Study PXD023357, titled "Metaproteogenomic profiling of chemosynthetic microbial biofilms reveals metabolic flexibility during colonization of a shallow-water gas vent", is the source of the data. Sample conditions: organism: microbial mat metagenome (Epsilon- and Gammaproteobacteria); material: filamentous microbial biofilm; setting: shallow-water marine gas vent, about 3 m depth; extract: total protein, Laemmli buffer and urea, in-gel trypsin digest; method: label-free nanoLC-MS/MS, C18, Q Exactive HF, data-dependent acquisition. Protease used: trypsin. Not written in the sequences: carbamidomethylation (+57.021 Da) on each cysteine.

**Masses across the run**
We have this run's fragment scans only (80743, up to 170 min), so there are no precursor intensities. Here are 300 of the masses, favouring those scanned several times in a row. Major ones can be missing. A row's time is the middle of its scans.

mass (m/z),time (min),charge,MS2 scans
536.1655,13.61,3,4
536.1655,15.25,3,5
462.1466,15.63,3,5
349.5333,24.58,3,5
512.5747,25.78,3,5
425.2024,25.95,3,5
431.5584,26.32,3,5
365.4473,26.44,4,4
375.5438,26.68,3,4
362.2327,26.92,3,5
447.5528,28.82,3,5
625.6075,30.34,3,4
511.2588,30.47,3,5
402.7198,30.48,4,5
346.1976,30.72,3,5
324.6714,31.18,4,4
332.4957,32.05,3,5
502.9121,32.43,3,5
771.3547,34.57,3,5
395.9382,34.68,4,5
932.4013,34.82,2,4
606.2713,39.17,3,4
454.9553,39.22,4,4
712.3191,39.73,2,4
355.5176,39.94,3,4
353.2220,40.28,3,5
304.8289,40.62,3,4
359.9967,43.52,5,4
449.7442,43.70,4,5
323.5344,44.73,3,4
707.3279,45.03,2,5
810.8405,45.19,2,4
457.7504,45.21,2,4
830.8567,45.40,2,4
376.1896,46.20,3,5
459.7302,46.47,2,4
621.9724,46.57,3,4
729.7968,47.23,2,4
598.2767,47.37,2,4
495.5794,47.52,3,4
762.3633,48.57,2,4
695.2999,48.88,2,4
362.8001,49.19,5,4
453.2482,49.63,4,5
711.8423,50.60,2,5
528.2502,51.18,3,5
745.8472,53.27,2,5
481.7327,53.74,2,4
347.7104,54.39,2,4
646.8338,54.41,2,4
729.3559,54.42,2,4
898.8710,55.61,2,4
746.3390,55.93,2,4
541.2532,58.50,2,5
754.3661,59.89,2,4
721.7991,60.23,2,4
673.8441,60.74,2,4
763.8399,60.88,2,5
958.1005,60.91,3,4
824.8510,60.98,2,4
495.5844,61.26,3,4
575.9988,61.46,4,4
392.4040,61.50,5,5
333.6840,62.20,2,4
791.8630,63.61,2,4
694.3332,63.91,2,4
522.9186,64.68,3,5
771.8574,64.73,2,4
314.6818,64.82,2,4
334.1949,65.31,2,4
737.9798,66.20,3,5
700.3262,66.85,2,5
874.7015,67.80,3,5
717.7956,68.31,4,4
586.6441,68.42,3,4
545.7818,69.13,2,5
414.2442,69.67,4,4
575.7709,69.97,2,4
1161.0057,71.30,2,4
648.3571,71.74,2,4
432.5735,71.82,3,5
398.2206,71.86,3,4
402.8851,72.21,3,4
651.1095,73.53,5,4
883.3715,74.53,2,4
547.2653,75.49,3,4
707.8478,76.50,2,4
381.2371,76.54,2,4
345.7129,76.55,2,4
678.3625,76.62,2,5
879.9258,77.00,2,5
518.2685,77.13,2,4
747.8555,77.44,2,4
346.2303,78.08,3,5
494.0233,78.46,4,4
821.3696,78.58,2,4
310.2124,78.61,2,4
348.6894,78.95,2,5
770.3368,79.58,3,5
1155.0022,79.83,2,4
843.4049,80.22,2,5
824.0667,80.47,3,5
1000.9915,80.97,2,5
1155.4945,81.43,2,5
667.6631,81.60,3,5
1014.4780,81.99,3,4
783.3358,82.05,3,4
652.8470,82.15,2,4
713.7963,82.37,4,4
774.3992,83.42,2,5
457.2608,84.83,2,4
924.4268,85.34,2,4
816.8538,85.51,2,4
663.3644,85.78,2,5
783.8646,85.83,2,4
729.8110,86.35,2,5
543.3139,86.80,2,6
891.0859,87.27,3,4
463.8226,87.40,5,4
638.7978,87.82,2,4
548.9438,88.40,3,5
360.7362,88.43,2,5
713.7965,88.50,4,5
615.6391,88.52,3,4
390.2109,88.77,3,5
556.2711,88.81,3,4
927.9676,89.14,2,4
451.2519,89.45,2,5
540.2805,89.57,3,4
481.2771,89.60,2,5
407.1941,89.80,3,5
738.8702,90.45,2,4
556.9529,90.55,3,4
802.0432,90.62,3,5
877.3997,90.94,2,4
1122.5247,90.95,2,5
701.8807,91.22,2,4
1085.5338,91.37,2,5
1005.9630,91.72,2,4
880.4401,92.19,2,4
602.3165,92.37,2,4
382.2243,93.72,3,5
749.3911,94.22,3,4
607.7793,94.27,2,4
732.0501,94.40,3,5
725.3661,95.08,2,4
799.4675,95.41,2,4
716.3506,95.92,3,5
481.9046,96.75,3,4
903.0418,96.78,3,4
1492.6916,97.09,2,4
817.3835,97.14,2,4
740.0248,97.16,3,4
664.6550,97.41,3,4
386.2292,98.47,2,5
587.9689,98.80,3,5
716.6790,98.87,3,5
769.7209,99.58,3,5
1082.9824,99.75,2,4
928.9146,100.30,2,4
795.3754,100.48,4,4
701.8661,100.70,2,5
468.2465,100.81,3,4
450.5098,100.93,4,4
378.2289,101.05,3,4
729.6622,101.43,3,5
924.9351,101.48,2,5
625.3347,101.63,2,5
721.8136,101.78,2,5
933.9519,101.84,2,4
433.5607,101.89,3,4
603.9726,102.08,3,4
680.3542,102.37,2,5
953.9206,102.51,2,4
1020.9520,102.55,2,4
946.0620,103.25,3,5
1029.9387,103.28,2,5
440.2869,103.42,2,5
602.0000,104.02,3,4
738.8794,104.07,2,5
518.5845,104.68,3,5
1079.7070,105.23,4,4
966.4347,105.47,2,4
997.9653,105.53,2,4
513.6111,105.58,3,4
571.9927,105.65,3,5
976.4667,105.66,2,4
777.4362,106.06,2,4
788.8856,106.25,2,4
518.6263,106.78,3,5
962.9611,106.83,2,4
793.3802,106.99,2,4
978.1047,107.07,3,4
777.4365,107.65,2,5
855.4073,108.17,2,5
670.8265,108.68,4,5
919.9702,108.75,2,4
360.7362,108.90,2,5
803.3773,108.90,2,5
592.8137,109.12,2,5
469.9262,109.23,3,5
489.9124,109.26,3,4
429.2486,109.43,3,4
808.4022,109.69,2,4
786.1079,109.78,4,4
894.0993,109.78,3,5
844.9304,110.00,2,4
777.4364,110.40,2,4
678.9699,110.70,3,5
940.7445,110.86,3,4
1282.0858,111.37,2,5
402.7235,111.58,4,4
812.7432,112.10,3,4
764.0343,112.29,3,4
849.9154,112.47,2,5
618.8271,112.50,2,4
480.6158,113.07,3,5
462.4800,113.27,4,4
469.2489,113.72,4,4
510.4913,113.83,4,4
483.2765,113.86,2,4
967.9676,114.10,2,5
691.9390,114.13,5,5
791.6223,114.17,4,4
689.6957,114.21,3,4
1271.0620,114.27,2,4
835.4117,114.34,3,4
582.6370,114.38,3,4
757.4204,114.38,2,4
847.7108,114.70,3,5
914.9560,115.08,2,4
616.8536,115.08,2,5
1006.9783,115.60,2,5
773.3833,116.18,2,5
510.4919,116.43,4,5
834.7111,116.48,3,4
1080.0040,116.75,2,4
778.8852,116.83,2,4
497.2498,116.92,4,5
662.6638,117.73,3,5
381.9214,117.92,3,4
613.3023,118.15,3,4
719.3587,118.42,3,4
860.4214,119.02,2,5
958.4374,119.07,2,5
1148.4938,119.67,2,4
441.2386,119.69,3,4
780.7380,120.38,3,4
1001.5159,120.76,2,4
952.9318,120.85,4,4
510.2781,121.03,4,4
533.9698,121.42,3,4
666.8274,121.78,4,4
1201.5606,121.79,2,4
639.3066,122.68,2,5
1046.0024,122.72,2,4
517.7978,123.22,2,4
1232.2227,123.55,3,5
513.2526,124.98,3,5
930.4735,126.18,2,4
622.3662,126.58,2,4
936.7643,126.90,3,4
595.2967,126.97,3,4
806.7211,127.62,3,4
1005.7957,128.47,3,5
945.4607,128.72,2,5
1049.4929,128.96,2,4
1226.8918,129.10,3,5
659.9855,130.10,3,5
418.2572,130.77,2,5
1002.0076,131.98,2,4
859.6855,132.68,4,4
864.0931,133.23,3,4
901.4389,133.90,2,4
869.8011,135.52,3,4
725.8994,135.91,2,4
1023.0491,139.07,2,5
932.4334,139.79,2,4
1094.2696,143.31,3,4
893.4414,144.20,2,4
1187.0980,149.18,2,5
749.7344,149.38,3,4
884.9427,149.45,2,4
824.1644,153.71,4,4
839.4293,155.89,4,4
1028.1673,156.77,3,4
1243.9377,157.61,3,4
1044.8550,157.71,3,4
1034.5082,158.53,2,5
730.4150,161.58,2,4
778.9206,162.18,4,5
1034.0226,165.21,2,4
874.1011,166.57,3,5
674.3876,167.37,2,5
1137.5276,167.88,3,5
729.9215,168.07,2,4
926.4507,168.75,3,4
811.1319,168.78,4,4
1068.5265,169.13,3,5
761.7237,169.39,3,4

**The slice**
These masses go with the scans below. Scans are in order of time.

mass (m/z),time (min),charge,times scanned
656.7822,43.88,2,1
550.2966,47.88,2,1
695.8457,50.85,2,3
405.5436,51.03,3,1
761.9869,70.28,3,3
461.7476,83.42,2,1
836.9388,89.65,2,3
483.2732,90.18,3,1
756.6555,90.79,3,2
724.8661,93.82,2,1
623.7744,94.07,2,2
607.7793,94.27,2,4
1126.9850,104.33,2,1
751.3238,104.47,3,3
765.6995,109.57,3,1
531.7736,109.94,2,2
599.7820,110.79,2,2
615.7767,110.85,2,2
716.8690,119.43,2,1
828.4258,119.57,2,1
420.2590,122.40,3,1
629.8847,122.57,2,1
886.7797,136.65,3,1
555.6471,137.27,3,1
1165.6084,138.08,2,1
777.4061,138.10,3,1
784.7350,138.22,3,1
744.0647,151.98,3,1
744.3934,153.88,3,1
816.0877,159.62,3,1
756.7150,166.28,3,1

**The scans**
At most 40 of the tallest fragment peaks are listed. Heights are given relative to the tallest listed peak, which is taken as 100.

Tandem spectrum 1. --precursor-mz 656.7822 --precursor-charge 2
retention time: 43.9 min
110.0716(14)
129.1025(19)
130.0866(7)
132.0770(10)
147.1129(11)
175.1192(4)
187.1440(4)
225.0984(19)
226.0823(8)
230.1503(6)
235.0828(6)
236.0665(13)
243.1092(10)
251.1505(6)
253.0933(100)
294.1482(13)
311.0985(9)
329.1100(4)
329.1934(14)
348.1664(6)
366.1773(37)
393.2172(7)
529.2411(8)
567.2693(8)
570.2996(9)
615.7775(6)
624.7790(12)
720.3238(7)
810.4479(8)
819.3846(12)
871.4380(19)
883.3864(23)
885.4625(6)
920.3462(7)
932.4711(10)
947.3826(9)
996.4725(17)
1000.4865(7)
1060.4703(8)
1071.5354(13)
Peptide call: DHLYEM[+15.9949]DVM[+15.9949]K
Estimated confidence: 99%
Ions assigned: imm H at 110.07 | y_1-H2O at 129.10 | y_1-NH3 at 130.09 | y_1 at 147.11 | a_2 at 225.10 | y_2-CH4SO at 230.15 | b_2-H2O at 235.08 | int. HL at 251.15 | b_2 at 253.09 | y_2 at 294.15 | b_3-H2O at 348.17 | b_3 at 366.18 | y_3 at 393.22 | b_4 at 529.24 | prec-CH4SO 2+ at 624.78 | y_6-CH4SO at 720.32 | y_7-CH4SO at 883.39 | b_7 at 920.35 | y_7 at 947.38 | y_8-CH4SO at 996.47 | y_8 at 1060.47

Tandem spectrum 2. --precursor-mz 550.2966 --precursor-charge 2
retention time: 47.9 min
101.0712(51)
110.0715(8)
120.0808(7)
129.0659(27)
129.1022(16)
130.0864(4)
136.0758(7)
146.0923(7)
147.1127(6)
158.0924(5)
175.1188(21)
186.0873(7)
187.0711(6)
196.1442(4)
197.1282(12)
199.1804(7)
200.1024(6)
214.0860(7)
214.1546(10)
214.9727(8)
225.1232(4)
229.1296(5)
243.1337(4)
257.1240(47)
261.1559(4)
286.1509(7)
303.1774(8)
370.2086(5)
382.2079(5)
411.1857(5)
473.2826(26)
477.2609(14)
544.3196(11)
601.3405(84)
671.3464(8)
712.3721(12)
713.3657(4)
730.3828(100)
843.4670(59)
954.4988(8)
Peptide call: GAQIEGAGIQR
Estimated confidence: 99%
Ions assigned: a_2 at 101.07 | b_2 at 129.07 | y_1-NH3 at 158.09 | y_1 at 175.12 | int. GAG at 186.09 | int. EG at 187.07 | int. AQ at 200.10 | int. IE-H2O at 225.12 | a_3 at 229.13 | int. IE at 243.13 | b_3 at 257.12 | y_2-NH3 at 286.15 | y_2 at 303.18 | b_4 at 370.21 | y_4 at 473.28 | y_9-H2O 2+ at 477.26 | y_5 at 544.32 | y_6 at 601.34 | y_7-H2O at 712.37 | y_7 at 730.38 | y_8 at 843.47 | y_9-NH3 at 954.50

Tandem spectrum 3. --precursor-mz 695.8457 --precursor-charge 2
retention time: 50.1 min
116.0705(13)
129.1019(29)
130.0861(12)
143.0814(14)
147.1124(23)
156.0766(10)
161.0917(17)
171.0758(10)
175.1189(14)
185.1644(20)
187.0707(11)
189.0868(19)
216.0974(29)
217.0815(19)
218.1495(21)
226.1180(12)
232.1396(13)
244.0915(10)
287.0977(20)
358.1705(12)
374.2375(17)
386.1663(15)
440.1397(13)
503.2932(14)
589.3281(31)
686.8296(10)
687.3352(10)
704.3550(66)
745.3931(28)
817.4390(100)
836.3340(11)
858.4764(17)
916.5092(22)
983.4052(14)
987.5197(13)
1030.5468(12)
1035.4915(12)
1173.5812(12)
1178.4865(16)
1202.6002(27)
Peptide call: VNTDEQQEISVK isolated at M+1
Estimated confidence: 50%
Next best: GEDVLKAEEMAAK (prob. 5%)
Another sequence also explains some of the peaks.
Ions assigned (best match): y_1-H2O at 129.10 | y_1-NH3 at 130.09 | y_1 at 147.11 | prec-NH3 2+ at 686.83 | prec-NH3 2+ M+1 at 687.34

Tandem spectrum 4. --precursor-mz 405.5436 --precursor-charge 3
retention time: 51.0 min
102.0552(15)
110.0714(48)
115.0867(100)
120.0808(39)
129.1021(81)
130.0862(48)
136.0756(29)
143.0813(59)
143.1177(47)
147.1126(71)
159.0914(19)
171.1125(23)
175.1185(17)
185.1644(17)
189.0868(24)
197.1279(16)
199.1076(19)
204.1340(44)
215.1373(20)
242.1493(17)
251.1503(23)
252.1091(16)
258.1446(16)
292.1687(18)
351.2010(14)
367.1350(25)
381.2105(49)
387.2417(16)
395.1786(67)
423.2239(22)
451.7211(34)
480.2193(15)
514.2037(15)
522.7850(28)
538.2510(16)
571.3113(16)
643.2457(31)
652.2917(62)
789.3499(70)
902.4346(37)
Peptide call: AAAVIHNDFEK
Estimated confidence: 99%
Ions assigned: imm E at 102.06 | imm H at 110.07 | a_2 at 115.09 | imm F at 120.08 | y_1-H2O at 129.10 | y_1-NH3 at 130.09 | b_2 at 143.08 | int. AV-CO at 143.12 | y_1 at 147.11 | int. AV at 171.11 | int. AAV at 242.15 | int. IH at 251.15 | int. HN at 252.11 | y_2-H2O at 258.14 | int. HND at 367.14 | y_6 2+ at 395.18 | y_3 at 423.22 | y_7 2+ at 451.72 | int. IHND at 480.22 | int. HNDF at 514.20 | y_4 at 538.25 | y_5 at 652.29 | y_6 at 789.35 | y_7 at 902.43

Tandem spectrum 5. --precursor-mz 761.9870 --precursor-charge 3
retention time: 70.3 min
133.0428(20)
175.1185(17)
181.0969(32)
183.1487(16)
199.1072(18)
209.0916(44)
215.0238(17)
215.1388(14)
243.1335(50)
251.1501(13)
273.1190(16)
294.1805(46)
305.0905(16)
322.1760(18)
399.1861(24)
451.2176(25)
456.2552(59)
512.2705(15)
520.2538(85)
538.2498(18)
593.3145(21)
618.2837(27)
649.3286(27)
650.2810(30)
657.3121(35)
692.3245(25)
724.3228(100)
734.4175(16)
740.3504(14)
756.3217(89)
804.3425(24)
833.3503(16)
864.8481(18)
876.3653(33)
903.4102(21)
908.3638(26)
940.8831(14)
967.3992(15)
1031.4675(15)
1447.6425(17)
Peptide call: EPIESGCPDGFQYM[+15.9949]HPTM[+15.9949]R
Estimated confidence: 99%
Ions assigned: imm C(cam) at 133.04 | y_1 at 175.12 | a_2 at 199.11 | b_2-H2O at 209.09 | int. IE-CO at 215.14 | int. IE at 243.13 | int. SGC at 305.09 | b_3-H2O at 322.18 | b_4-H2O at 451.22 | y_4-CH4SO at 456.26 | y_4 at 520.25 | b_5-H2O at 538.25 | y_5-CH4SO at 593.31 | y_10-CH4SO 2+ at 618.28 | y_10 2+ at 650.28 | y_5 at 657.31 | y_12-CH4SO 2+ at 724.32 | y_6-CH4SO at 740.35 | y_12 2+ at 756.32 | y_6 at 804.34 | y_14 2+ at 864.85 | y_15-CH4SO 2+ at 876.37 | y_7-CH4SO at 903.41 | y_15 2+ at 908.36 | y_8-CH4SO at 1031.47 | y_12-CH4SO at 1447.64

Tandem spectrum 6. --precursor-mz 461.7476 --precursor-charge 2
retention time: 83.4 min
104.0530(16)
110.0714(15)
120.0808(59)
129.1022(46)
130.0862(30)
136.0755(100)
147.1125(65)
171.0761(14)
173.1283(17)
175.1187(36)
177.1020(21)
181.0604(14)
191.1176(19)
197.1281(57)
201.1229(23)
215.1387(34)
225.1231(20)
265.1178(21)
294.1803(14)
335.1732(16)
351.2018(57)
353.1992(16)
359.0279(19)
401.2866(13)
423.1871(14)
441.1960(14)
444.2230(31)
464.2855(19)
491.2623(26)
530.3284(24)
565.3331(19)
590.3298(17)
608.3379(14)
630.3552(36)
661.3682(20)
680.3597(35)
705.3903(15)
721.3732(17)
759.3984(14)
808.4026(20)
Peptide call: ISMVGVGMK isolated at M+1
Estimated confidence: 90%
Ions assigned: imm M at 104.05 | y_1-H2O at 129.10 | y_1-NH3 at 130.09 | y_1 at 147.11 | a_2 at 173.13 | b_2 at 201.12 | y_3 at 335.17 | y_5 at 491.26 | y_6 at 590.33 | y_7 at 721.37 | y_8 at 808.40

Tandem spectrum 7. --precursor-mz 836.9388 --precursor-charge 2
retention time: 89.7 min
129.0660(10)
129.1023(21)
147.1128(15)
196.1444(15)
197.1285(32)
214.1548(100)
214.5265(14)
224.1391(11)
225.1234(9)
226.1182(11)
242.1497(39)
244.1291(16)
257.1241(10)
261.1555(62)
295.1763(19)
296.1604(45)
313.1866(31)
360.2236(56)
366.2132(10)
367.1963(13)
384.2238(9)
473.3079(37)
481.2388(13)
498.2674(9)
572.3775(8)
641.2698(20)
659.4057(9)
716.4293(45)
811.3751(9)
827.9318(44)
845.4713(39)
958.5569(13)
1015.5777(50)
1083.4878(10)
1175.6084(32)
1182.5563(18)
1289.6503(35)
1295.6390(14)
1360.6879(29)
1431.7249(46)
Peptide call: QIAANCGLEGSVIVNK
Estimated confidence: 99%
Ions assigned: y_1-H2O at 129.10 | y_1 at 147.11 | a_2 at 214.15 | b_2-H2O at 224.14 | b_2-NH3 at 225.12 | b_2 at 242.15 | y_2-NH3 at 244.13 | int. AAN at 257.12 | y_2 at 261.16 | b_3-H2O at 295.18 | b_3-NH3 at 296.16 | b_3 at 313.19 | y_3 at 360.22 | b_4-H2O at 366.21 | b_4-NH3 at 367.20 | b_4 at 384.22 | y_4 at 473.31 | b_5-NH3 at 481.24 | b_5 at 498.27 | y_5 at 572.38 | b_6-NH3 at 641.27 | y_6 at 659.41 | y_7 at 716.43 | b_8-NH3 at 811.38 | prec-H2O 2+ at 827.93 | y_8 at 845.47 | y_9 at 958.56 | y_10 at 1015.58 | b_11-H2O at 1083.49 | y_11 at 1175.61 | b_12-H2O at 1182.56 | y_12 at 1289.65 | b_13-H2O at 1295.64 | y_13 at 1360.69 | y_14 at 1431.72

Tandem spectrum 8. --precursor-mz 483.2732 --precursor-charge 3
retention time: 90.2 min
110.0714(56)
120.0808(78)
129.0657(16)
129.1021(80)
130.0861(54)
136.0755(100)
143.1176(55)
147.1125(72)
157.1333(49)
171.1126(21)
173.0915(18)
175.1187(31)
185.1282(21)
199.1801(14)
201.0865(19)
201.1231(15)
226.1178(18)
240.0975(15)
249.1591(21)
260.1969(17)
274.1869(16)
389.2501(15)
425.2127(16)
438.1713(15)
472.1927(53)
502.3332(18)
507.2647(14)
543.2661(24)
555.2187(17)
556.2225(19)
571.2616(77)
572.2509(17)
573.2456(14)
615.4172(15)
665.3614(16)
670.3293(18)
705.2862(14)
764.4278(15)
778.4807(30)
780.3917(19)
Peptide call: HGYNVVYLLNKK
Estimated confidence: 99%
Ions assigned: imm H at 110.07 | y_1-H2O at 129.10 | y_1-NH3 at 130.09 | imm Y at 136.08 | y_1 at 147.11 | y_3 at 389.25 | b_4 at 472.19 | y_4 at 502.33 | a_5 at 543.27 | b_5 at 571.26 | y_5 at 615.42 | b_6 at 670.33 | y_6 at 778.48

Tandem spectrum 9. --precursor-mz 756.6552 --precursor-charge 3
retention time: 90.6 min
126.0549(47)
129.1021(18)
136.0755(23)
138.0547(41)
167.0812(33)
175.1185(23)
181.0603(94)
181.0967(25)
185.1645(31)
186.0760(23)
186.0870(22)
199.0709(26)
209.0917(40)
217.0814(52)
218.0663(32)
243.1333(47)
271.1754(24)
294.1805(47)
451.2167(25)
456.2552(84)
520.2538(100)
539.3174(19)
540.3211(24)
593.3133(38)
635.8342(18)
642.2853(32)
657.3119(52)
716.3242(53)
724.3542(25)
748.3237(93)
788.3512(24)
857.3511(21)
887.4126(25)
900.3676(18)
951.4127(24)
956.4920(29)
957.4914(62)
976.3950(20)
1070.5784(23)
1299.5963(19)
Compared with scan 5, the neutral mass is about 16.00 Da lighter. The peaks in common include scan 5's y_1, y_4 and y_5. Moved by the same mass, divided by the ion's charge: scan 5's y_6 to 788.35, y_10 2+ to 642.29, y_12 2+ to 748.32, y_15 2+ to 900.37.
Peptide call: EPIESGCPDGFQYMHPTM[+15.9949]R
Estimated confidence: 90%
Ions assigned: imm Y at 136.08 | y_1 at 175.12 | b_2-H2O at 209.09 | b_4-H2O at 451.22 | y_4-CH4SO at 456.26 | y_4 at 520.25 | y_5-CH4SO at 593.31 | y_10 2+ at 642.29 | y_5 at 657.31 | y_12-CH4SO 2+ at 716.32 | y_6-CH4SO at 724.35 | y_12 2+ at 748.32 | y_6 at 788.35 | y_7-CH4SO at 887.41 | y_15 2+ at 900.37 | y_7 at 951.41

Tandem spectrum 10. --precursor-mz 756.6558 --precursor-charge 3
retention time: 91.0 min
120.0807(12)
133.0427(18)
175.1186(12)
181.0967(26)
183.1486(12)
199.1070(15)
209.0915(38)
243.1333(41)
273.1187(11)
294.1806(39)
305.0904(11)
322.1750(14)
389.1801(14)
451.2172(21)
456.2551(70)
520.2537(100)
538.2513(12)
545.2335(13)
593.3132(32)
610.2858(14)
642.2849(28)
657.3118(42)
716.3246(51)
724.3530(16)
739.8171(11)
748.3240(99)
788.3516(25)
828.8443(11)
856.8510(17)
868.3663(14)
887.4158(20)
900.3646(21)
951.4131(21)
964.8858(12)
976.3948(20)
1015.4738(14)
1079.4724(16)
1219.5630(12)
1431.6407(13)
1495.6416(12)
Same precursor as scan 9 and at about the same time. Recurring here: that scan's y_1, y_4, y_5, y_6, y_7, y_10 2+, y_12 2+ and y_15 2+.
Peptide call: EPIESGCPDGFQYMHPTM[+15.9949]R
Estimated confidence: 99%
Ions assigned: imm F at 120.08 | imm C(cam) at 133.04 | y_1 at 175.12 | a_2 at 199.11 | b_2-H2O at 209.09 | int. IE at 243.13 | int. SGC at 305.09 | b_3-H2O at 322.18 | b_4-H2O at 451.22 | y_4-CH4SO at 456.26 | y_4 at 520.25 | b_5-H2O at 538.25 | int. PDGFQ at 545.23 | y_5-CH4SO at 593.31 | y_10-CH4SO 2+ at 610.29 | y_10 2+ at 642.28 | y_5 at 657.31 | y_12-CH4SO 2+ at 716.32 | y_6-CH4SO at 724.35 | y_12-NH3 2+ at 739.82 | y_12 2+ at 748.32 | y_6 at 788.35 | y_14 2+ at 856.85 | y_15-CH4SO 2+ at 868.37 | y_7-CH4SO at 887.42 | y_15 2+ at 900.36 | y_7 at 951.41 | y_16 2+ at 964.89 | y_8-CH4SO at 1015.47 | y_8 at 1079.47 | y_10-CH4SO at 1219.56 | y_12-CH4SO at 1431.64 | y_12 at 1495.64

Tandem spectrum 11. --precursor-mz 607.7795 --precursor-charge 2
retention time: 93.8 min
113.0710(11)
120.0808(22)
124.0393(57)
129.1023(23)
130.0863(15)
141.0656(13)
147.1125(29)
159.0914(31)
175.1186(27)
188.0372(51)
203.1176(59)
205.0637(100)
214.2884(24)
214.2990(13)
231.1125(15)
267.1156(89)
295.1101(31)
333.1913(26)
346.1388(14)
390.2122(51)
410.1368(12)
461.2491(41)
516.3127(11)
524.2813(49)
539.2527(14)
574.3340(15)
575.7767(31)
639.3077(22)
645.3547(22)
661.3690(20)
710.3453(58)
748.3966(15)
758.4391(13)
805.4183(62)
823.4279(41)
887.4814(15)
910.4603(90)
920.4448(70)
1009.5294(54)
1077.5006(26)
Peptide call: M[+15.9949]FDGSSIAGWK
Estimated confidence: 99%
Ions assigned: imm F at 120.08 | y_1-H2O at 129.10 | y_1-NH3 at 130.09 | y_1 at 147.11 | imm W at 159.09 | b_2-CH4SO at 231.11 | a_2 at 267.12 | b_2 at 295.11 | y_2 at 333.19 | b_3-CH4SO at 346.14 | y_3 at 390.21 | b_3 at 410.14 | y_4 at 461.25 | y_5 at 574.33 | prec-CH4SO 2+ at 575.78 | y_6 at 661.37 | y_7 at 748.40 | y_8 at 805.42 | y_9 at 920.44

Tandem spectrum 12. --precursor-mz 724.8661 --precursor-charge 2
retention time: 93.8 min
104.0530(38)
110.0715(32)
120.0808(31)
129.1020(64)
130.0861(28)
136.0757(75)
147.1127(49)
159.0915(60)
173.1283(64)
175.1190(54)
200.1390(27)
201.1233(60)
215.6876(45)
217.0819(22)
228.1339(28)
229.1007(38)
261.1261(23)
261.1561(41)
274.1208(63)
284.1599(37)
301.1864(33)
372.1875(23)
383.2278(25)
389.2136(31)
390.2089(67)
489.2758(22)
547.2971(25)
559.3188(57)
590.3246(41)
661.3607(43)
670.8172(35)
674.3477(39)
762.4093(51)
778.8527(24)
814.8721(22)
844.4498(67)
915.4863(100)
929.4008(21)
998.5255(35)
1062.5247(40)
Peptide call: AAMLM[+15.9949]AGLDGIQNK
Estimated confidence: 99%
Ions assigned: imm M at 104.05 | y_1-H2O at 129.10 | y_1-NH3 at 130.09 | y_1 at 147.11 | y_2 at 261.16 | b_3 at 274.12 | y_3-NH3 at 372.19 | y_3 at 389.21 | y_5 at 559.32 | y_6 at 674.35 | y_8 at 844.45 | y_9 at 915.49 | y_10-CH4SO at 998.53 | y_10 at 1062.52

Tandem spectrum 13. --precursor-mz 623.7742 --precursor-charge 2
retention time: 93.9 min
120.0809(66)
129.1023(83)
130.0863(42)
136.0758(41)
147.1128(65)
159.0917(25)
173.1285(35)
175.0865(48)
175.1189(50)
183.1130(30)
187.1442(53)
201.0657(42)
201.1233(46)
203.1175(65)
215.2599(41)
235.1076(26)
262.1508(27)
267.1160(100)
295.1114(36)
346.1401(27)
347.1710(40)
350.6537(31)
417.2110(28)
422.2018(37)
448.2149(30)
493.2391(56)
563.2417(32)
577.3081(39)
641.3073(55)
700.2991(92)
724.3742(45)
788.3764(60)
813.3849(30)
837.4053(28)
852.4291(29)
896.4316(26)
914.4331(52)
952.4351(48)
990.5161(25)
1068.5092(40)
Against scan 11, this peptide measures about 31.99 Da heavier. Recurring here: scan 11's b_2 and y_1. Shifted by that mass: scan 11's y_3 to 422.20, y_4 to 493.24, y_8 to 837.41, y_9 to 952.44.
Peptide call: M[+15.9949]FDGSSIAGW[+31.9898]K
Estimated confidence: 90%
Ions assigned: imm F at 120.08 | y_1-H2O at 129.10 | y_1-NH3 at 130.09 | y_1 at 147.11 | imm W at 159.09 | a_2 at 267.12 | b_2 at 295.11 | b_3-CH4SO at 346.14 | y_2-H2O at 347.17 | y_3 at 422.20 | y_4 at 493.24 | y_8 at 837.41 | y_9 at 952.44

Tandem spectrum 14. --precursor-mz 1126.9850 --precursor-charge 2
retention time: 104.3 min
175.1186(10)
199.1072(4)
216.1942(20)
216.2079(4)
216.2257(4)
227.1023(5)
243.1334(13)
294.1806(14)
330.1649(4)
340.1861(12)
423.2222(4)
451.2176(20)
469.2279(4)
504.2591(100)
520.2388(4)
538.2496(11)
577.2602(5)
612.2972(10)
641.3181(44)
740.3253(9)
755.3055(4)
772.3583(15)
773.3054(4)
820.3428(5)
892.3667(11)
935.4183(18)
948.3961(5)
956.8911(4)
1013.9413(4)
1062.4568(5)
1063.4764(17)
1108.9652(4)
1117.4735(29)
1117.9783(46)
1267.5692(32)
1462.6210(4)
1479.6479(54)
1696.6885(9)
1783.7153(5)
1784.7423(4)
Peptide call: EPIESGCPDGFQYMHPTMR isolated at M+1
Estimated confidence: 99%
Ions assigned: y_1 at 175.12 | a_2 at 199.11 | b_2 at 227.10 | int. IE at 243.13 | int. IES at 330.16 | b_3 at 340.19 | b_4-H2O at 451.22 | b_4 at 469.23 | y_4 at 504.26 | b_5-H2O at 538.25 | y_5 at 641.32 | y_12 2+ at 740.33 | b_7-H2O at 755.31 | y_6 at 772.36 | b_7 at 773.31 | y_13 2+ at 820.34 | y_15 2+ at 892.37 | y_7 at 935.42 | y_16 2+ at 956.89 | y_8 at 1063.48 | prec-H2O 2+ at 1117.47 | prec-H2O 2+ M+1 at 1117.98 | y_10 at 1267.57 | y_12 at 1479.65 | y_14 at 1696.69

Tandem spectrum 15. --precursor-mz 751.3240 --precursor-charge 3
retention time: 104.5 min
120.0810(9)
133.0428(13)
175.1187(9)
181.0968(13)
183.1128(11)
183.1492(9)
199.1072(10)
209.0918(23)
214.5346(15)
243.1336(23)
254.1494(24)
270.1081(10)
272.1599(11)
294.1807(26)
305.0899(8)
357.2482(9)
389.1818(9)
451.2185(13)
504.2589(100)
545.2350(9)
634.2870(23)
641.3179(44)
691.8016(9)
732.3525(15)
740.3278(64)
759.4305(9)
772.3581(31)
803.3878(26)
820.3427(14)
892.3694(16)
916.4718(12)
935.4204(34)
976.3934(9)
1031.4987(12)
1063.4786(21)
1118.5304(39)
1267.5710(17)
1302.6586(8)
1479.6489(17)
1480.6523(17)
Compared with scan 9, this peptide measures about 15.99 Da lighter. Shared peaks include that scan's y_1. Shifted by that mass, divided by the ion's charge: that scan's y_4 to 504.26, y_5 to 641.32, y_6 to 772.36, y_7 to 935.42, y_10 2+ to 634.29.
Peptide call: EPIESGCPDGFQYMHPTMR
Estimated confidence: 99%
Ions assigned: imm F at 120.08 | imm C(cam) at 133.04 | y_1 at 175.12 | a_2 at 199.11 | b_2-H2O at 209.09 | int. IE at 243.13 | int. PDG at 270.11 | int. SGC at 305.09 | b_4-H2O at 451.22 | y_4 at 504.26 | int. PDGFQ at 545.24 | y_10 2+ at 634.29 | y_5 at 641.32 | y_11 2+ at 691.80 | y_12 2+ at 740.33 | y_6 at 772.36 | y_13 2+ at 820.34 | y_15 2+ at 892.37 | y_7 at 935.42 | y_8 at 1063.48 | y_10 at 1267.57 | y_12 at 1479.65 | y_12 M+1 at 1480.65

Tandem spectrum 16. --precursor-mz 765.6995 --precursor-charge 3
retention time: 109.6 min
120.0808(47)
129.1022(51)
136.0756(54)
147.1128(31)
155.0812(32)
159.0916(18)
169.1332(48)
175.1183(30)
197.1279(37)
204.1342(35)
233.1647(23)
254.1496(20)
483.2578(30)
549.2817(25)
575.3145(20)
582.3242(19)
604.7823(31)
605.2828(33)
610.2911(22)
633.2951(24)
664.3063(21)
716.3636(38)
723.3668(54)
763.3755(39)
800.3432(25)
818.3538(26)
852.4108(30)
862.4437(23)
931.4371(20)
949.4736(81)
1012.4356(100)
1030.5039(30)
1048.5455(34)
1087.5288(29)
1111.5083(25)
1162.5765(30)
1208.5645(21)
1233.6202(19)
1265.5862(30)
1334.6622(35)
Peptide call: EGETSKADIVGPVCESGDFLGK
Estimated confidence: 90%
Ions assigned: imm F at 120.08 | y_1-H2O at 129.10 | y_1 at 147.11 | int. GP at 155.08 | int. PV-CO at 169.13 | int. PV at 197.13 | y_2 at 204.13 | int. VGP at 254.15 | y_11 2+ at 604.78 | y_11 2+ M+1 at 605.28 | y_12 2+ at 633.30 | y_7 at 723.37 | b_8-H2O at 800.34 | b_8 at 818.35 | y_8 at 852.41 | b_9 at 931.44 | y_9 at 1012.44 | b_10 at 1030.50 | b_11 at 1087.53 | y_10 at 1111.51 | y_11 at 1208.56 | y_12 at 1265.59

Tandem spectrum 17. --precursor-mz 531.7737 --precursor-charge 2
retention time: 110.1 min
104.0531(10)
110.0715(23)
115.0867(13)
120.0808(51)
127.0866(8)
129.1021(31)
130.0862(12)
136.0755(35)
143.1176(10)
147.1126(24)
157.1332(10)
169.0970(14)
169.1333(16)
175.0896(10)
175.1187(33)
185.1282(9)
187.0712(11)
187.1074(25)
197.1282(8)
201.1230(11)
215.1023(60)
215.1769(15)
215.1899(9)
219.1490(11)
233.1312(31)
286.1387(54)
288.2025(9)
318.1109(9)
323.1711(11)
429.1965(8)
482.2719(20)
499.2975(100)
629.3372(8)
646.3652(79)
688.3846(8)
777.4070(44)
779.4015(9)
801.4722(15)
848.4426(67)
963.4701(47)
Peptide call: VDAMFPNLR
Estimated confidence: 99%
Ions assigned: imm M at 104.05 | imm F at 120.08 | y_1 at 175.12 | int. DA at 187.07 | a_2 at 187.11 | b_2 at 215.10 | b_3 at 286.14 | y_2 at 288.20 | int. DAM at 318.11 | y_4-NH3 at 482.27 | y_4 at 499.30 | y_5-NH3 at 629.34 | y_5 at 646.37 | y_6 at 777.41 | y_7 at 848.44 | y_8 at 963.47

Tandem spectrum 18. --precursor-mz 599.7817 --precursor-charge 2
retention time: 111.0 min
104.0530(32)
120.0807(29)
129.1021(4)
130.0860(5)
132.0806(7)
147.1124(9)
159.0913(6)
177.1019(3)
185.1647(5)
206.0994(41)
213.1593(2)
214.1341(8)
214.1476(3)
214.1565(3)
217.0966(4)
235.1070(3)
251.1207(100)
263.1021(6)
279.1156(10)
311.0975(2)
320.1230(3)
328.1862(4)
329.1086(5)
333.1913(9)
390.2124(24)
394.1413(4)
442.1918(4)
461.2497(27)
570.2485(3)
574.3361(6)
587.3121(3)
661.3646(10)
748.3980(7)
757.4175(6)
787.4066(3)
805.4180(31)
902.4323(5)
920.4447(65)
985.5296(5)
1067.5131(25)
Relative to scan 11, this peptide measures about 16.00 Da lighter. The peaks in common include scan 11's y_2, y_3, y_4, y_5, y_6, y_7, y_8 and y_9. Moved by the same mass: scan 11's b_2 to 279.12, b_3 to 394.14.
Peptide call: MFDGSSIAGWK
Estimated confidence: 99%
Ions assigned: imm M at 104.05 | imm F at 120.08 | y_1-H2O at 129.10 | y_1-NH3 at 130.09 | y_1 at 147.11 | imm W at 159.09 | int. FD-CO at 235.11 | a_2 at 251.12 | int. FD at 263.10 | b_2 at 279.12 | int. FDG at 320.12 | y_2 at 333.19 | y_3 at 390.21 | b_3 at 394.14 | y_4 at 461.25 | y_5 at 574.34 | y_6 at 661.36 | y_7 at 748.40 | y_8-H2O at 787.41 | y_8 at 805.42 | y_9-H2O at 902.43 | y_9 at 920.44 | y_10 at 1067.51

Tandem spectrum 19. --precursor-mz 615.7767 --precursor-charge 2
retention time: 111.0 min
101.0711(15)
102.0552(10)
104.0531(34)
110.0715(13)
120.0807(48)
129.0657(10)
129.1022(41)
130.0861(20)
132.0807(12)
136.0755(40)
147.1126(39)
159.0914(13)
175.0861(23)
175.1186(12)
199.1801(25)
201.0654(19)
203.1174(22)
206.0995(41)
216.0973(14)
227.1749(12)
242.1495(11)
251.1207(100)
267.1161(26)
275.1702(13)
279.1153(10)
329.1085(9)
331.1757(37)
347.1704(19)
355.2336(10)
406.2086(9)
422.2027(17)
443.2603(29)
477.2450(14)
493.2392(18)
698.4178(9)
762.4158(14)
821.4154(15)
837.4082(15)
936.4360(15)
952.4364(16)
Against scan 13, this peptide measures about 15.99 Da lighter. The peaks in common include scan 13's y_1, y_3, y_4, y_8 and y_9. Moved by the same mass: that scan's b_2 to 279.12.
Peptide call: MFDGSSIAGW[+31.9898]K
Estimated confidence: 90%
Ions assigned: imm M at 104.05 | imm F at 120.08 | y_1-H2O at 129.10 | y_1-NH3 at 130.09 | y_1 at 147.11 | imm W at 159.09 | int. IAG at 242.15 | a_2 at 251.12 | b_2 at 279.12 | y_2-H2O at 347.17 | y_3 at 422.20 | y_4 at 493.24 | y_8 at 837.41 | y_9 at 952.44

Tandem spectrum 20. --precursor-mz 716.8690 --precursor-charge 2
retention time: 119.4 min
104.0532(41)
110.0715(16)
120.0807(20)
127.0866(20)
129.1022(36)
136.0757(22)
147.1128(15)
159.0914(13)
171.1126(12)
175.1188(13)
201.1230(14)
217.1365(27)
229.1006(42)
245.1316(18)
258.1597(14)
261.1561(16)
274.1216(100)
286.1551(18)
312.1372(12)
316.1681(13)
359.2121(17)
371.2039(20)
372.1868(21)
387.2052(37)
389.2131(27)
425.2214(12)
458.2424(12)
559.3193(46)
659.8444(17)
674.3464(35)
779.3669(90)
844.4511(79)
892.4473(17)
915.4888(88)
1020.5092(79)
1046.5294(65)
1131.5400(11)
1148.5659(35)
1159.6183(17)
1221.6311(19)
Compared with scan 12, this peptide measures about 15.99 Da lighter. Shared peaks include that scan's b_3, y_1, y_2, y_3, y_5, y_6, y_8 and y_9. Shifted by that mass: scan 12's y_10 to 1046.53.
Peptide call: AAMLMAGLDGIQNK
Estimated confidence: 99%
Ions assigned: imm M at 104.05 | y_1-H2O at 129.10 | y_1 at 147.11 | int. GL at 171.11 | int. ML-CO at 217.14 | int. ML at 245.13 | y_2 at 261.16 | b_3 at 274.12 | int. AML at 316.17 | a_4 at 359.21 | y_3-H2O at 371.20 | y_3-NH3 at 372.19 | b_4 at 387.21 | y_3 at 389.21 | y_5 at 559.32 | y_6 at 674.35 | y_8 at 844.45 | y_9 at 915.49 | y_10 at 1046.53 | y_11 at 1159.62

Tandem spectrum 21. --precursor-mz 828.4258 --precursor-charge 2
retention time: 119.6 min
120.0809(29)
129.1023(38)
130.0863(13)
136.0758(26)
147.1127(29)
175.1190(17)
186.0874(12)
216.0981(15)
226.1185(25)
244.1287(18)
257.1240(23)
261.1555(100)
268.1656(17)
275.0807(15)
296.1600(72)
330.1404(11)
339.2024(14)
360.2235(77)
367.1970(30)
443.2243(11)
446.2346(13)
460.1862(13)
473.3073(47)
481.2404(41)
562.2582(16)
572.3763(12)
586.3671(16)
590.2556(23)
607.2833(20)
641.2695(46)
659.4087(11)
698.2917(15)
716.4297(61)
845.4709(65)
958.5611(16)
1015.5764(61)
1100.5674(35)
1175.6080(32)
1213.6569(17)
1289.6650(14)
Against scan 7, the neutral mass is about 17.03 Da lighter. Recurring here: scan 7's y_4, y_5, y_6, y_7, y_8, y_9, y_10 and y_11. Moved by the same mass: scan 7's b_3 to 296.16, b_4 to 367.20, b_5 to 481.24.
Peptide call: [-17.0265]-QIAANCGLEGSVIVNK
Estimated confidence: 99%
Ions assigned: y_1-H2O at 129.10 | y_1-NH3 at 130.09 | y_1 at 147.11 | int. AN at 186.09 | y_2-NH3 at 244.13 | int. AAN at 257.12 | y_2 at 261.16 | a_3 at 268.17 | int. NC at 275.08 | b_3 at 296.16 | a_4 at 339.20 | y_3 at 360.22 | b_4 at 367.20 | int. CGLE at 460.19 | y_4 at 473.31 | b_5 at 481.24 | y_5 at 572.38 | b_6 at 641.27 | y_6 at 659.41 | b_7 at 698.29 | y_7 at 716.43 | y_8 at 845.47 | y_9 at 958.56 | y_10 at 1015.58 | y_11 at 1175.61

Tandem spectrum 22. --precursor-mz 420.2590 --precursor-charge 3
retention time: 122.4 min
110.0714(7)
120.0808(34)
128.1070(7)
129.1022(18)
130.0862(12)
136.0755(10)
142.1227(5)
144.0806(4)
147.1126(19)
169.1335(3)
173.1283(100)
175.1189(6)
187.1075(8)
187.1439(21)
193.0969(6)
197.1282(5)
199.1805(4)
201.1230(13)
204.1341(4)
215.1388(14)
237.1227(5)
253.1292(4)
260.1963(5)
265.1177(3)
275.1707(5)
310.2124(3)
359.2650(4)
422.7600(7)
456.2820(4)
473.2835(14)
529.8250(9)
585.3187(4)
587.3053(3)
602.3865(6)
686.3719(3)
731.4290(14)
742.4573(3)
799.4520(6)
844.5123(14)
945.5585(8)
Peptide call: SIITLEKDVLK
Estimated confidence: 99%
Ions assigned: y_1-H2O at 129.10 | y_1-NH3 at 130.09 | y_1 at 147.11 | a_2 at 173.13 | int. IT-CO at 187.14 | int. IT-H2O at 197.13 | b_2 at 201.12 | int. IT at 215.14 | y_2 at 260.20 | y_3 at 359.27 | y_7 2+ at 422.76 | y_4-H2O at 456.28 | y_8 2+ at 473.28 | y_9 2+ at 529.83 | y_5 at 602.39 | y_6 at 731.43 | y_7 at 844.51 | y_8 at 945.56

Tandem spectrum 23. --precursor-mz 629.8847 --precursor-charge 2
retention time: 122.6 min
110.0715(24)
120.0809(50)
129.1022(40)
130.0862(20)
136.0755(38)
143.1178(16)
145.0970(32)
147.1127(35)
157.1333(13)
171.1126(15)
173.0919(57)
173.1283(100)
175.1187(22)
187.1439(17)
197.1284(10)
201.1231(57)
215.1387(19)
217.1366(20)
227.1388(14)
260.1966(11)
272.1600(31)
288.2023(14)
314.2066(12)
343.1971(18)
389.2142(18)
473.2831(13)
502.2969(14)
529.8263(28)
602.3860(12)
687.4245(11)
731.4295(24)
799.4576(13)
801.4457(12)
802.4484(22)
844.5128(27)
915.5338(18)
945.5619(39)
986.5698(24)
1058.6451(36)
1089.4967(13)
The same neutral mass as scan 22, in a different charge state and at about the same time. Recurring here: that scan's y_1, y_2, y_5, y_6, y_7, y_8, y_8 2+ and y_9 2+.
Peptide call: SIITLEKDVLK
Estimated confidence: 99%
Ions assigned: y_1-H2O at 129.10 | y_1-NH3 at 130.09 | y_1 at 147.11 | a_2 at 173.13 | int. IT-CO at 187.14 | int. IT-H2O at 197.13 | b_2 at 201.12 | int. IT at 215.14 | y_2 at 260.20 | b_3 at 314.21 | int. KDV at 343.20 | y_8 2+ at 473.28 | y_9 2+ at 529.83 | y_5 at 602.39 | y_6 at 731.43 | y_7 at 844.51 | y_8 at 945.56 | y_9 at 1058.65

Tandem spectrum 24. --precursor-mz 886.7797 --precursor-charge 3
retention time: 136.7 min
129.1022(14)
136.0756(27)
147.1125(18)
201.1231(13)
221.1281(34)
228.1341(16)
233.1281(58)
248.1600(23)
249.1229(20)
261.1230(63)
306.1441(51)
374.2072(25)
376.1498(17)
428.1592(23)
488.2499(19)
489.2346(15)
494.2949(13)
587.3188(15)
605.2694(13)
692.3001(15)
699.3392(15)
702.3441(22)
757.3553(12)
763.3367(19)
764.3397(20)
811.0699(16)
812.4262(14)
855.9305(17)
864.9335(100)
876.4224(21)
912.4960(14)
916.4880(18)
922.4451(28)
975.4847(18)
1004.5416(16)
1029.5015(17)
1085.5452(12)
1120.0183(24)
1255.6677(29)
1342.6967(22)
Peptide call: LDPYINVDPGTMSPLEHGEVFVTK
Estimated confidence: 65%
Next best: IDPYINVDPGTMSPLEHGEVFVTK (prob. 25%)
Mass alone cannot separate the I and L versions.
Ions assigned (best match): y_1-H2O at 129.10 | imm Y at 136.08 | y_1 at 147.11 | a_2 at 201.12 | y_2 at 248.16 | int. PYI at 374.21 | int. DPY at 376.15 | int. PYIN at 488.25 | b_4 at 489.23 | y_4 at 494.29 | int. PYINV at 587.32 | b_6-NH3 at 699.34 | int. PYINVD at 702.34 | y_16-H2O 2+ at 855.93 | y_16 2+ at 864.93 | y_8 at 916.49 | y_17 2+ at 922.45 | y_20 2+ at 1085.55 | y_11 at 1255.67 | y_12 at 1342.70

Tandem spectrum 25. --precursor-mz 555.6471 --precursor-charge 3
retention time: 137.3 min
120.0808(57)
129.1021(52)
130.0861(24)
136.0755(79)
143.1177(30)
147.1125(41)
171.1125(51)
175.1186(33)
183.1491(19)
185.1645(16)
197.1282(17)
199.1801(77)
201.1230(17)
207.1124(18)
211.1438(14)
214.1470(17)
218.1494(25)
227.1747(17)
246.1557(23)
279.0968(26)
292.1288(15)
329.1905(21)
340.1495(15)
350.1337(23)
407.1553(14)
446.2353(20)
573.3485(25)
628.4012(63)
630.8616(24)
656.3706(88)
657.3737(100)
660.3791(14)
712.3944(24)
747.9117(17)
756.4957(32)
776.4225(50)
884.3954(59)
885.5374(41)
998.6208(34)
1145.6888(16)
Peptide call: LGAYDFLEKPLSLAK
Estimated confidence: 99%
Ions assigned: imm F at 120.08 | y_1-H2O at 129.10 | y_1-NH3 at 130.09 | imm Y at 136.08 | a_2 at 143.12 | y_1 at 147.11 | b_2 at 171.11 | int. PL-CO at 183.15 | y_2-NH3 at 201.12 | int. PL at 211.14 | y_2 at 218.15 | int. YD at 279.10 | int. GAY at 292.13 | int. AYD at 350.13 | int. GAYD at 407.16 | y_10 2+ at 573.35 | y_6 at 628.40 | y_11 2+ at 630.86 | y_12 2+ at 712.39 | y_13 2+ at 747.91 | y_7 at 756.50 | y_14 2+ at 776.42 | y_8 at 885.54 | y_9 at 998.62 | y_10 at 1145.69

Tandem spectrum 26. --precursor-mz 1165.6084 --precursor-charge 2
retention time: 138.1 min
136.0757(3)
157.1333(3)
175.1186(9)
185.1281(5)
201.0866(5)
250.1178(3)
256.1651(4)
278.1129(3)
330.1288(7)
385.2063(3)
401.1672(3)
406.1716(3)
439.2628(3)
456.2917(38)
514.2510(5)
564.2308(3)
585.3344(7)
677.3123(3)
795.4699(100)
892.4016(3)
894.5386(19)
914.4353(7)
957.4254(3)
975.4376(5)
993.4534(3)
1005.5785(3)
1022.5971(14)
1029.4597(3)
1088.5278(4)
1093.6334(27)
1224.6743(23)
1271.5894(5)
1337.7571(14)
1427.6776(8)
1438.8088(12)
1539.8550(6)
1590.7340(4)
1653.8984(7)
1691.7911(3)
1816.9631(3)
Peptide call: AIAEEYNTTLMAQVPIEPAIR
Estimated confidence: 99%
Ions assigned: imm Y at 136.08 | a_2 at 157.13 | y_1 at 175.12 | b_2 at 185.13 | int. AE at 201.09 | int. YN-CO at 250.12 | b_3 at 256.17 | int. YN at 278.11 | int. AEE at 330.13 | b_4 at 385.21 | y_4-NH3 at 439.26 | y_4 at 456.29 | b_5 at 514.25 | y_5 at 585.33 | b_6 at 677.31 | y_7 at 795.47 | b_8 at 892.40 | y_8 at 894.54 | b_9-H2O at 975.44 | b_9 at 993.45 | y_9-NH3 at 1005.58 | y_9 at 1022.60 | b_10-H2O at 1088.53 | y_10 at 1093.63 | y_11 at 1224.67 | y_12 at 1337.76 | y_13 at 1438.81 | y_14 at 1539.86 | y_15 at 1653.90 | y_16 at 1816.96

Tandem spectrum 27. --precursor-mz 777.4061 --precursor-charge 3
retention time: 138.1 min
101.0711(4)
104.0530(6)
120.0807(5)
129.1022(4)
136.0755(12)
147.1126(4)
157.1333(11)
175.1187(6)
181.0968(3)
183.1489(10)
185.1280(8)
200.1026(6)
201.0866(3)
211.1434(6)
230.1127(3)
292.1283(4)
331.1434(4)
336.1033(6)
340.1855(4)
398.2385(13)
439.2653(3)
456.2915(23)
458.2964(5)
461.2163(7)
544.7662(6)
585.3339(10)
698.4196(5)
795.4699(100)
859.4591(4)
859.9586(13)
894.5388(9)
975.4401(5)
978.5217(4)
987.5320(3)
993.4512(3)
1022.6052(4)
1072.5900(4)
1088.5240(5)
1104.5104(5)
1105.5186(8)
The same neutral mass as scan 26, in a different charge state and at about the same time. The peaks in common include scan 26's b_2, b_9, y_1, y_4, y_5, y_7, y_8 and y_9.
Peptide call: AIAEEYNTTLMAQVPIEPAIR
Estimated confidence: 90%
Ions assigned: imm Q at 101.07 | imm M at 104.05 | imm Y at 136.08 | a_2 at 157.13 | y_1 at 175.12 | int. PI-CO at 183.15 | b_2 at 185.13 | int. AQ at 200.10 | int. AE at 201.09 | int. PI at 211.14 | int. MAQ at 331.14 | int. PIE at 340.19 | y_7 2+ at 398.24 | y_4-NH3 at 439.27 | y_4 at 456.29 | y_5 at 585.33 | y_6 at 698.42 | y_7 at 795.47 | y_8 at 894.54 | b_9-H2O at 975.44 | b_9 at 993.45 | y_9 at 1022.61 | b_10-H2O at 1088.52

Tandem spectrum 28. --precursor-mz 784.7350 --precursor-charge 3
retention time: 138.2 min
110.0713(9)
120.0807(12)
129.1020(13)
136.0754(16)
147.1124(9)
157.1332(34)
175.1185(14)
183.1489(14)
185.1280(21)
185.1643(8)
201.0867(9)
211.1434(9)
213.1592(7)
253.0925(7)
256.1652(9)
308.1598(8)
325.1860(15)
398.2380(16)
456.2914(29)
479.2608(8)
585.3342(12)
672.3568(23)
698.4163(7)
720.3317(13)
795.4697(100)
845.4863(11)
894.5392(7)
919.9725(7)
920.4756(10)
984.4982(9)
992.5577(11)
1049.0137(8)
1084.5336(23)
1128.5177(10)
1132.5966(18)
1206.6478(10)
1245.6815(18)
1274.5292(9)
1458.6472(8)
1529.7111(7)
Relative to scan 26, this peptide measures about 21.98 Da heavier. Shared peaks include scan 26's b_2, b_3, y_1, y_4, y_5, y_7 and y_8.
Peptide call: AIAEEYNTTLMAQVPIEPAIR with a sodium ion in place of a proton (+21.982 Da) (unlocalised)
Estimated confidence: 90%
Ions assigned: imm Y at 136.08 | a_2 at 157.13 | y_1 at 175.12 | int. PI-CO at 183.15 | b_2 at 185.13 | int. AE at 201.09 | int. PI at 211.14 | b_3 at 256.17 | int. QVP at 325.19 | y_7 2+ at 398.24 | y_4 at 456.29 | y_5 at 585.33 | y_6 at 698.42 | y_7 at 795.47 | y_8 at 894.54 | y_17 2+ at 984.50 | y_18 2+ at 1049.01 | y_19 2+ at 1084.53 | b_10 at 1128.52 | b_13 at 1458.65

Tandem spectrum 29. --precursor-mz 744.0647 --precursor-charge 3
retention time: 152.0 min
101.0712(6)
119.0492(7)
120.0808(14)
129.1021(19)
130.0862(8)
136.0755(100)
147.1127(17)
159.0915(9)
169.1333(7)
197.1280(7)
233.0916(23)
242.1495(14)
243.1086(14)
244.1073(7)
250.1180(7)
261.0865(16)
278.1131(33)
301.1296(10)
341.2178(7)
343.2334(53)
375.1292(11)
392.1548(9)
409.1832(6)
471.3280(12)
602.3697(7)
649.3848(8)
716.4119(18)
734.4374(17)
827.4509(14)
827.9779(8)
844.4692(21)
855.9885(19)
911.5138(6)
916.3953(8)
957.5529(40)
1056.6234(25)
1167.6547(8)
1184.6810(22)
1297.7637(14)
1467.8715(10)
Peptide call: YNNQGWGLLQVLQNMKPVK
Estimated confidence: 99%
Ions assigned: imm Q at 101.07 | y_1-H2O at 129.10 | y_1-NH3 at 130.09 | imm Y at 136.08 | y_1 at 147.11 | imm W at 159.09 | int. PV-CO at 169.13 | int. PV at 197.13 | int. LQ at 242.15 | int. NQ at 243.11 | int. GW at 244.11 | a_2 at 250.12 | b_2-NH3 at 261.09 | b_2 at 278.11 | int. GWG at 301.13 | int. LQV at 341.22 | y_3 at 343.23 | b_3-NH3 at 375.13 | b_3 at 392.15 | y_4 at 471.33 | y_5 at 602.37 | y_11 2+ at 649.38 | y_6 at 716.41 | y_13 2+ at 734.44 | y_7-NH3 at 827.45 | y_7 at 844.47 | y_15 2+ at 855.99 | b_8-NH3 at 916.40 | y_8 at 957.55 | y_9 at 1056.62 | y_10-NH3 at 1167.65 | y_10 at 1184.68 | y_11 at 1297.76 | y_13 at 1467.87

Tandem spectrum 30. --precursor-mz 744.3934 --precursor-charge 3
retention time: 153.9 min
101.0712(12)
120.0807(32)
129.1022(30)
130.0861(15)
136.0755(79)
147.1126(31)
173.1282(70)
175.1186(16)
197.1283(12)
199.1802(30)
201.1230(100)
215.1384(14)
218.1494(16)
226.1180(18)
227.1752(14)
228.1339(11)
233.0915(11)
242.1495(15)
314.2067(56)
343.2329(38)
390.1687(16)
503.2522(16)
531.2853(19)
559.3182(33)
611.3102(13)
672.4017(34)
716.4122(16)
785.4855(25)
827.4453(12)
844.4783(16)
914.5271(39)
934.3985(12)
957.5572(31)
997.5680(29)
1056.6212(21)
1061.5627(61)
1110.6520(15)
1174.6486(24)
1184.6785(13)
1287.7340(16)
Compared with scan 29, the neutral mass is about 0.99 Da heavier. The peaks in common include scan 29's y_1, y_3, y_6, y_8, y_9 and y_10.
Peptide call: YN[+0.9840]NQGWGLLQVLQNMKPVK
Estimated confidence: 65%
Next best: YNN[+0.9840]QGWGLLQVLQNMKPVK (prob. 20%); YNNQ[+0.9840]GWGLLQVLQNMKPVK (prob. 5%)
Localization is not certain.
Ions assigned (best match): imm Q at 101.07 | y_1-H2O at 129.10 | y_1-NH3 at 130.09 | imm Y at 136.08 | y_1 at 147.11 | y_3 at 343.23 | y_6 at 716.41 | y_7-NH3 at 827.45 | b_8 at 934.40 | y_8 at 957.56 | y_9 at 1056.62 | y_10 at 1184.68

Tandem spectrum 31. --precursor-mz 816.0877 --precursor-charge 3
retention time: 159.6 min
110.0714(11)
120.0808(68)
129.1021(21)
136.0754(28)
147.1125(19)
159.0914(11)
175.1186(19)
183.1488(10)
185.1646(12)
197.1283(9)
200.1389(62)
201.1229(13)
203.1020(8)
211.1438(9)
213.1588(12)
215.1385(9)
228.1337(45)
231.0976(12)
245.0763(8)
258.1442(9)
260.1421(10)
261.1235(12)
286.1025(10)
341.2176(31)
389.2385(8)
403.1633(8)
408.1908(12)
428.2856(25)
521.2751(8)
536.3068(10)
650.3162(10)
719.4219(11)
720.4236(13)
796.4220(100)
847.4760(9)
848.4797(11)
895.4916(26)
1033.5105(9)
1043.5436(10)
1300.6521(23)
Peptide call: NILVTGCAGFIGSNFVPYFLEK
Estimated confidence: 90%
Ions assigned: imm F at 120.08 | y_1-H2O at 129.10 | imm Y at 136.08 | y_1 at 147.11 | int. LV-CO at 185.16 | int. VP at 197.13 | a_2 at 200.14 | int. VT at 201.12 | int. LV at 213.16 | b_2 at 228.13 | y_2-H2O at 258.14 | y_4-NH3 2+ at 260.14 | int. PY at 261.12 | b_3 at 341.22 | y_3 at 389.24 | int. PYF at 408.19 | int. PYFL at 521.28 | y_4 at 536.31 | int. PYFLE at 650.32 | y_6 at 796.42 | y_7 at 895.49 | b_10 at 1033.51 | y_11 at 1300.65

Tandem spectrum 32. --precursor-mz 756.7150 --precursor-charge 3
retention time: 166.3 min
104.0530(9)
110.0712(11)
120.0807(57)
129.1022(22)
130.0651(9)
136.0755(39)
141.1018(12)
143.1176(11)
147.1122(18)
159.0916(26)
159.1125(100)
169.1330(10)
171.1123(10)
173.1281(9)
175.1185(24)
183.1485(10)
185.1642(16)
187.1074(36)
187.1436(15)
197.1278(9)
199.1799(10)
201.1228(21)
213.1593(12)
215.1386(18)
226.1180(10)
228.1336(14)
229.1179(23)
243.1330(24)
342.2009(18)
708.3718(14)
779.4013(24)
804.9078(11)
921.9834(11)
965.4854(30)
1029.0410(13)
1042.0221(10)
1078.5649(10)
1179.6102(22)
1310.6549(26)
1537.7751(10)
Peptide call: SVGSDTLANLMTLWAEEFKR
Estimated confidence: 99%
Ions assigned: imm M at 104.05 | imm F at 120.08 | imm W at 159.09 | a_2 at 159.11 | y_1 at 175.12 | b_2 at 187.11 | int. TL-CO at 187.14 | int. TL-H2O at 197.13 | int. TL at 215.14 | b_3-H2O at 226.12 | int. NL at 228.13 | y_5 at 708.37 | y_6 at 779.40 | y_13 2+ at 804.91 | y_7 at 965.49 | y_8 at 1078.56 | y_9 at 1179.61 | y_10 at 1310.65 | y_12 at 1537.78

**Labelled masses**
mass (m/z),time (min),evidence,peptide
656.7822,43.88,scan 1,DHLYEM[+15.9949]DVM[+15.9949]K
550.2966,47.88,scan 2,GAQIEGAGIQR
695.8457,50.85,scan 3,VNTDEQQEISVK isolated at M+1 (uncertain)
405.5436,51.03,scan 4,AAAVIHNDFEK
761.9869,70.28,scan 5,EPIESGCPDGFQYM[+15.9949]HPTM[+15.9949]R
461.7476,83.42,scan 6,ISMVGVGMK isolated at M+1
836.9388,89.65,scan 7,QIAANCGLEGSVIVNK
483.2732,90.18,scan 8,HGYNVVYLLNKK
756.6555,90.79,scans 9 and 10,EPIESGCPDGFQYMHPTM[+15.9949]R
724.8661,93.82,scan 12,AAMLM[+15.9949]AGLDGIQNK
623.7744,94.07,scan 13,M[+15.9949]FDGSSIAGW[+31.9898]K
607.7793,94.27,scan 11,M[+15.9949]FDGSSIAGWK
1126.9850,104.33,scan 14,EPIESGCPDGFQYMHPTMR isolated at M+1
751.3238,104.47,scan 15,EPIESGCPDGFQYMHPTMR
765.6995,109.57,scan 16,EGETSKADIVGPVCESGDFLGK
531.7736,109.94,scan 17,VDAMFPNLR
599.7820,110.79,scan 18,MFDGSSIAGWK
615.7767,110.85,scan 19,MFDGSSIAGW[+31.9898]K
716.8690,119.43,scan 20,AAMLMAGLDGIQNK
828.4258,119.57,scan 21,[-17.0265]-QIAANCGLEGSVIVNK
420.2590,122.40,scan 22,SIITLEKDVLK
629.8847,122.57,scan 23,SIITLEKDVLK
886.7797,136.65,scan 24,LDPYINVDPGTMSPLEHGEVFVTK (I or L uncertain)
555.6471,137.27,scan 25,LGAYDFLEKPLSLAK
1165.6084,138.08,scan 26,AIAEEYNTTLMAQVPIEPAIR
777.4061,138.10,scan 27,AIAEEYNTTLMAQVPIEPAIR
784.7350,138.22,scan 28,"AIAEEYNTTLMAQVPIEPAIR plus a sodium ion in place of a proton (+21.982 Da), site not determined"
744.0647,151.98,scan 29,YNNQGWGLLQVLQNMKPVK
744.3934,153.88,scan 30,YN[+0.9840]NQGWGLLQVLQNMKPVK (site uncertain)
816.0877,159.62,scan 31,NILVTGCAGFIGSNFVPYFLEK
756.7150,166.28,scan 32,SVGSDTLANLMTLWAEEFKR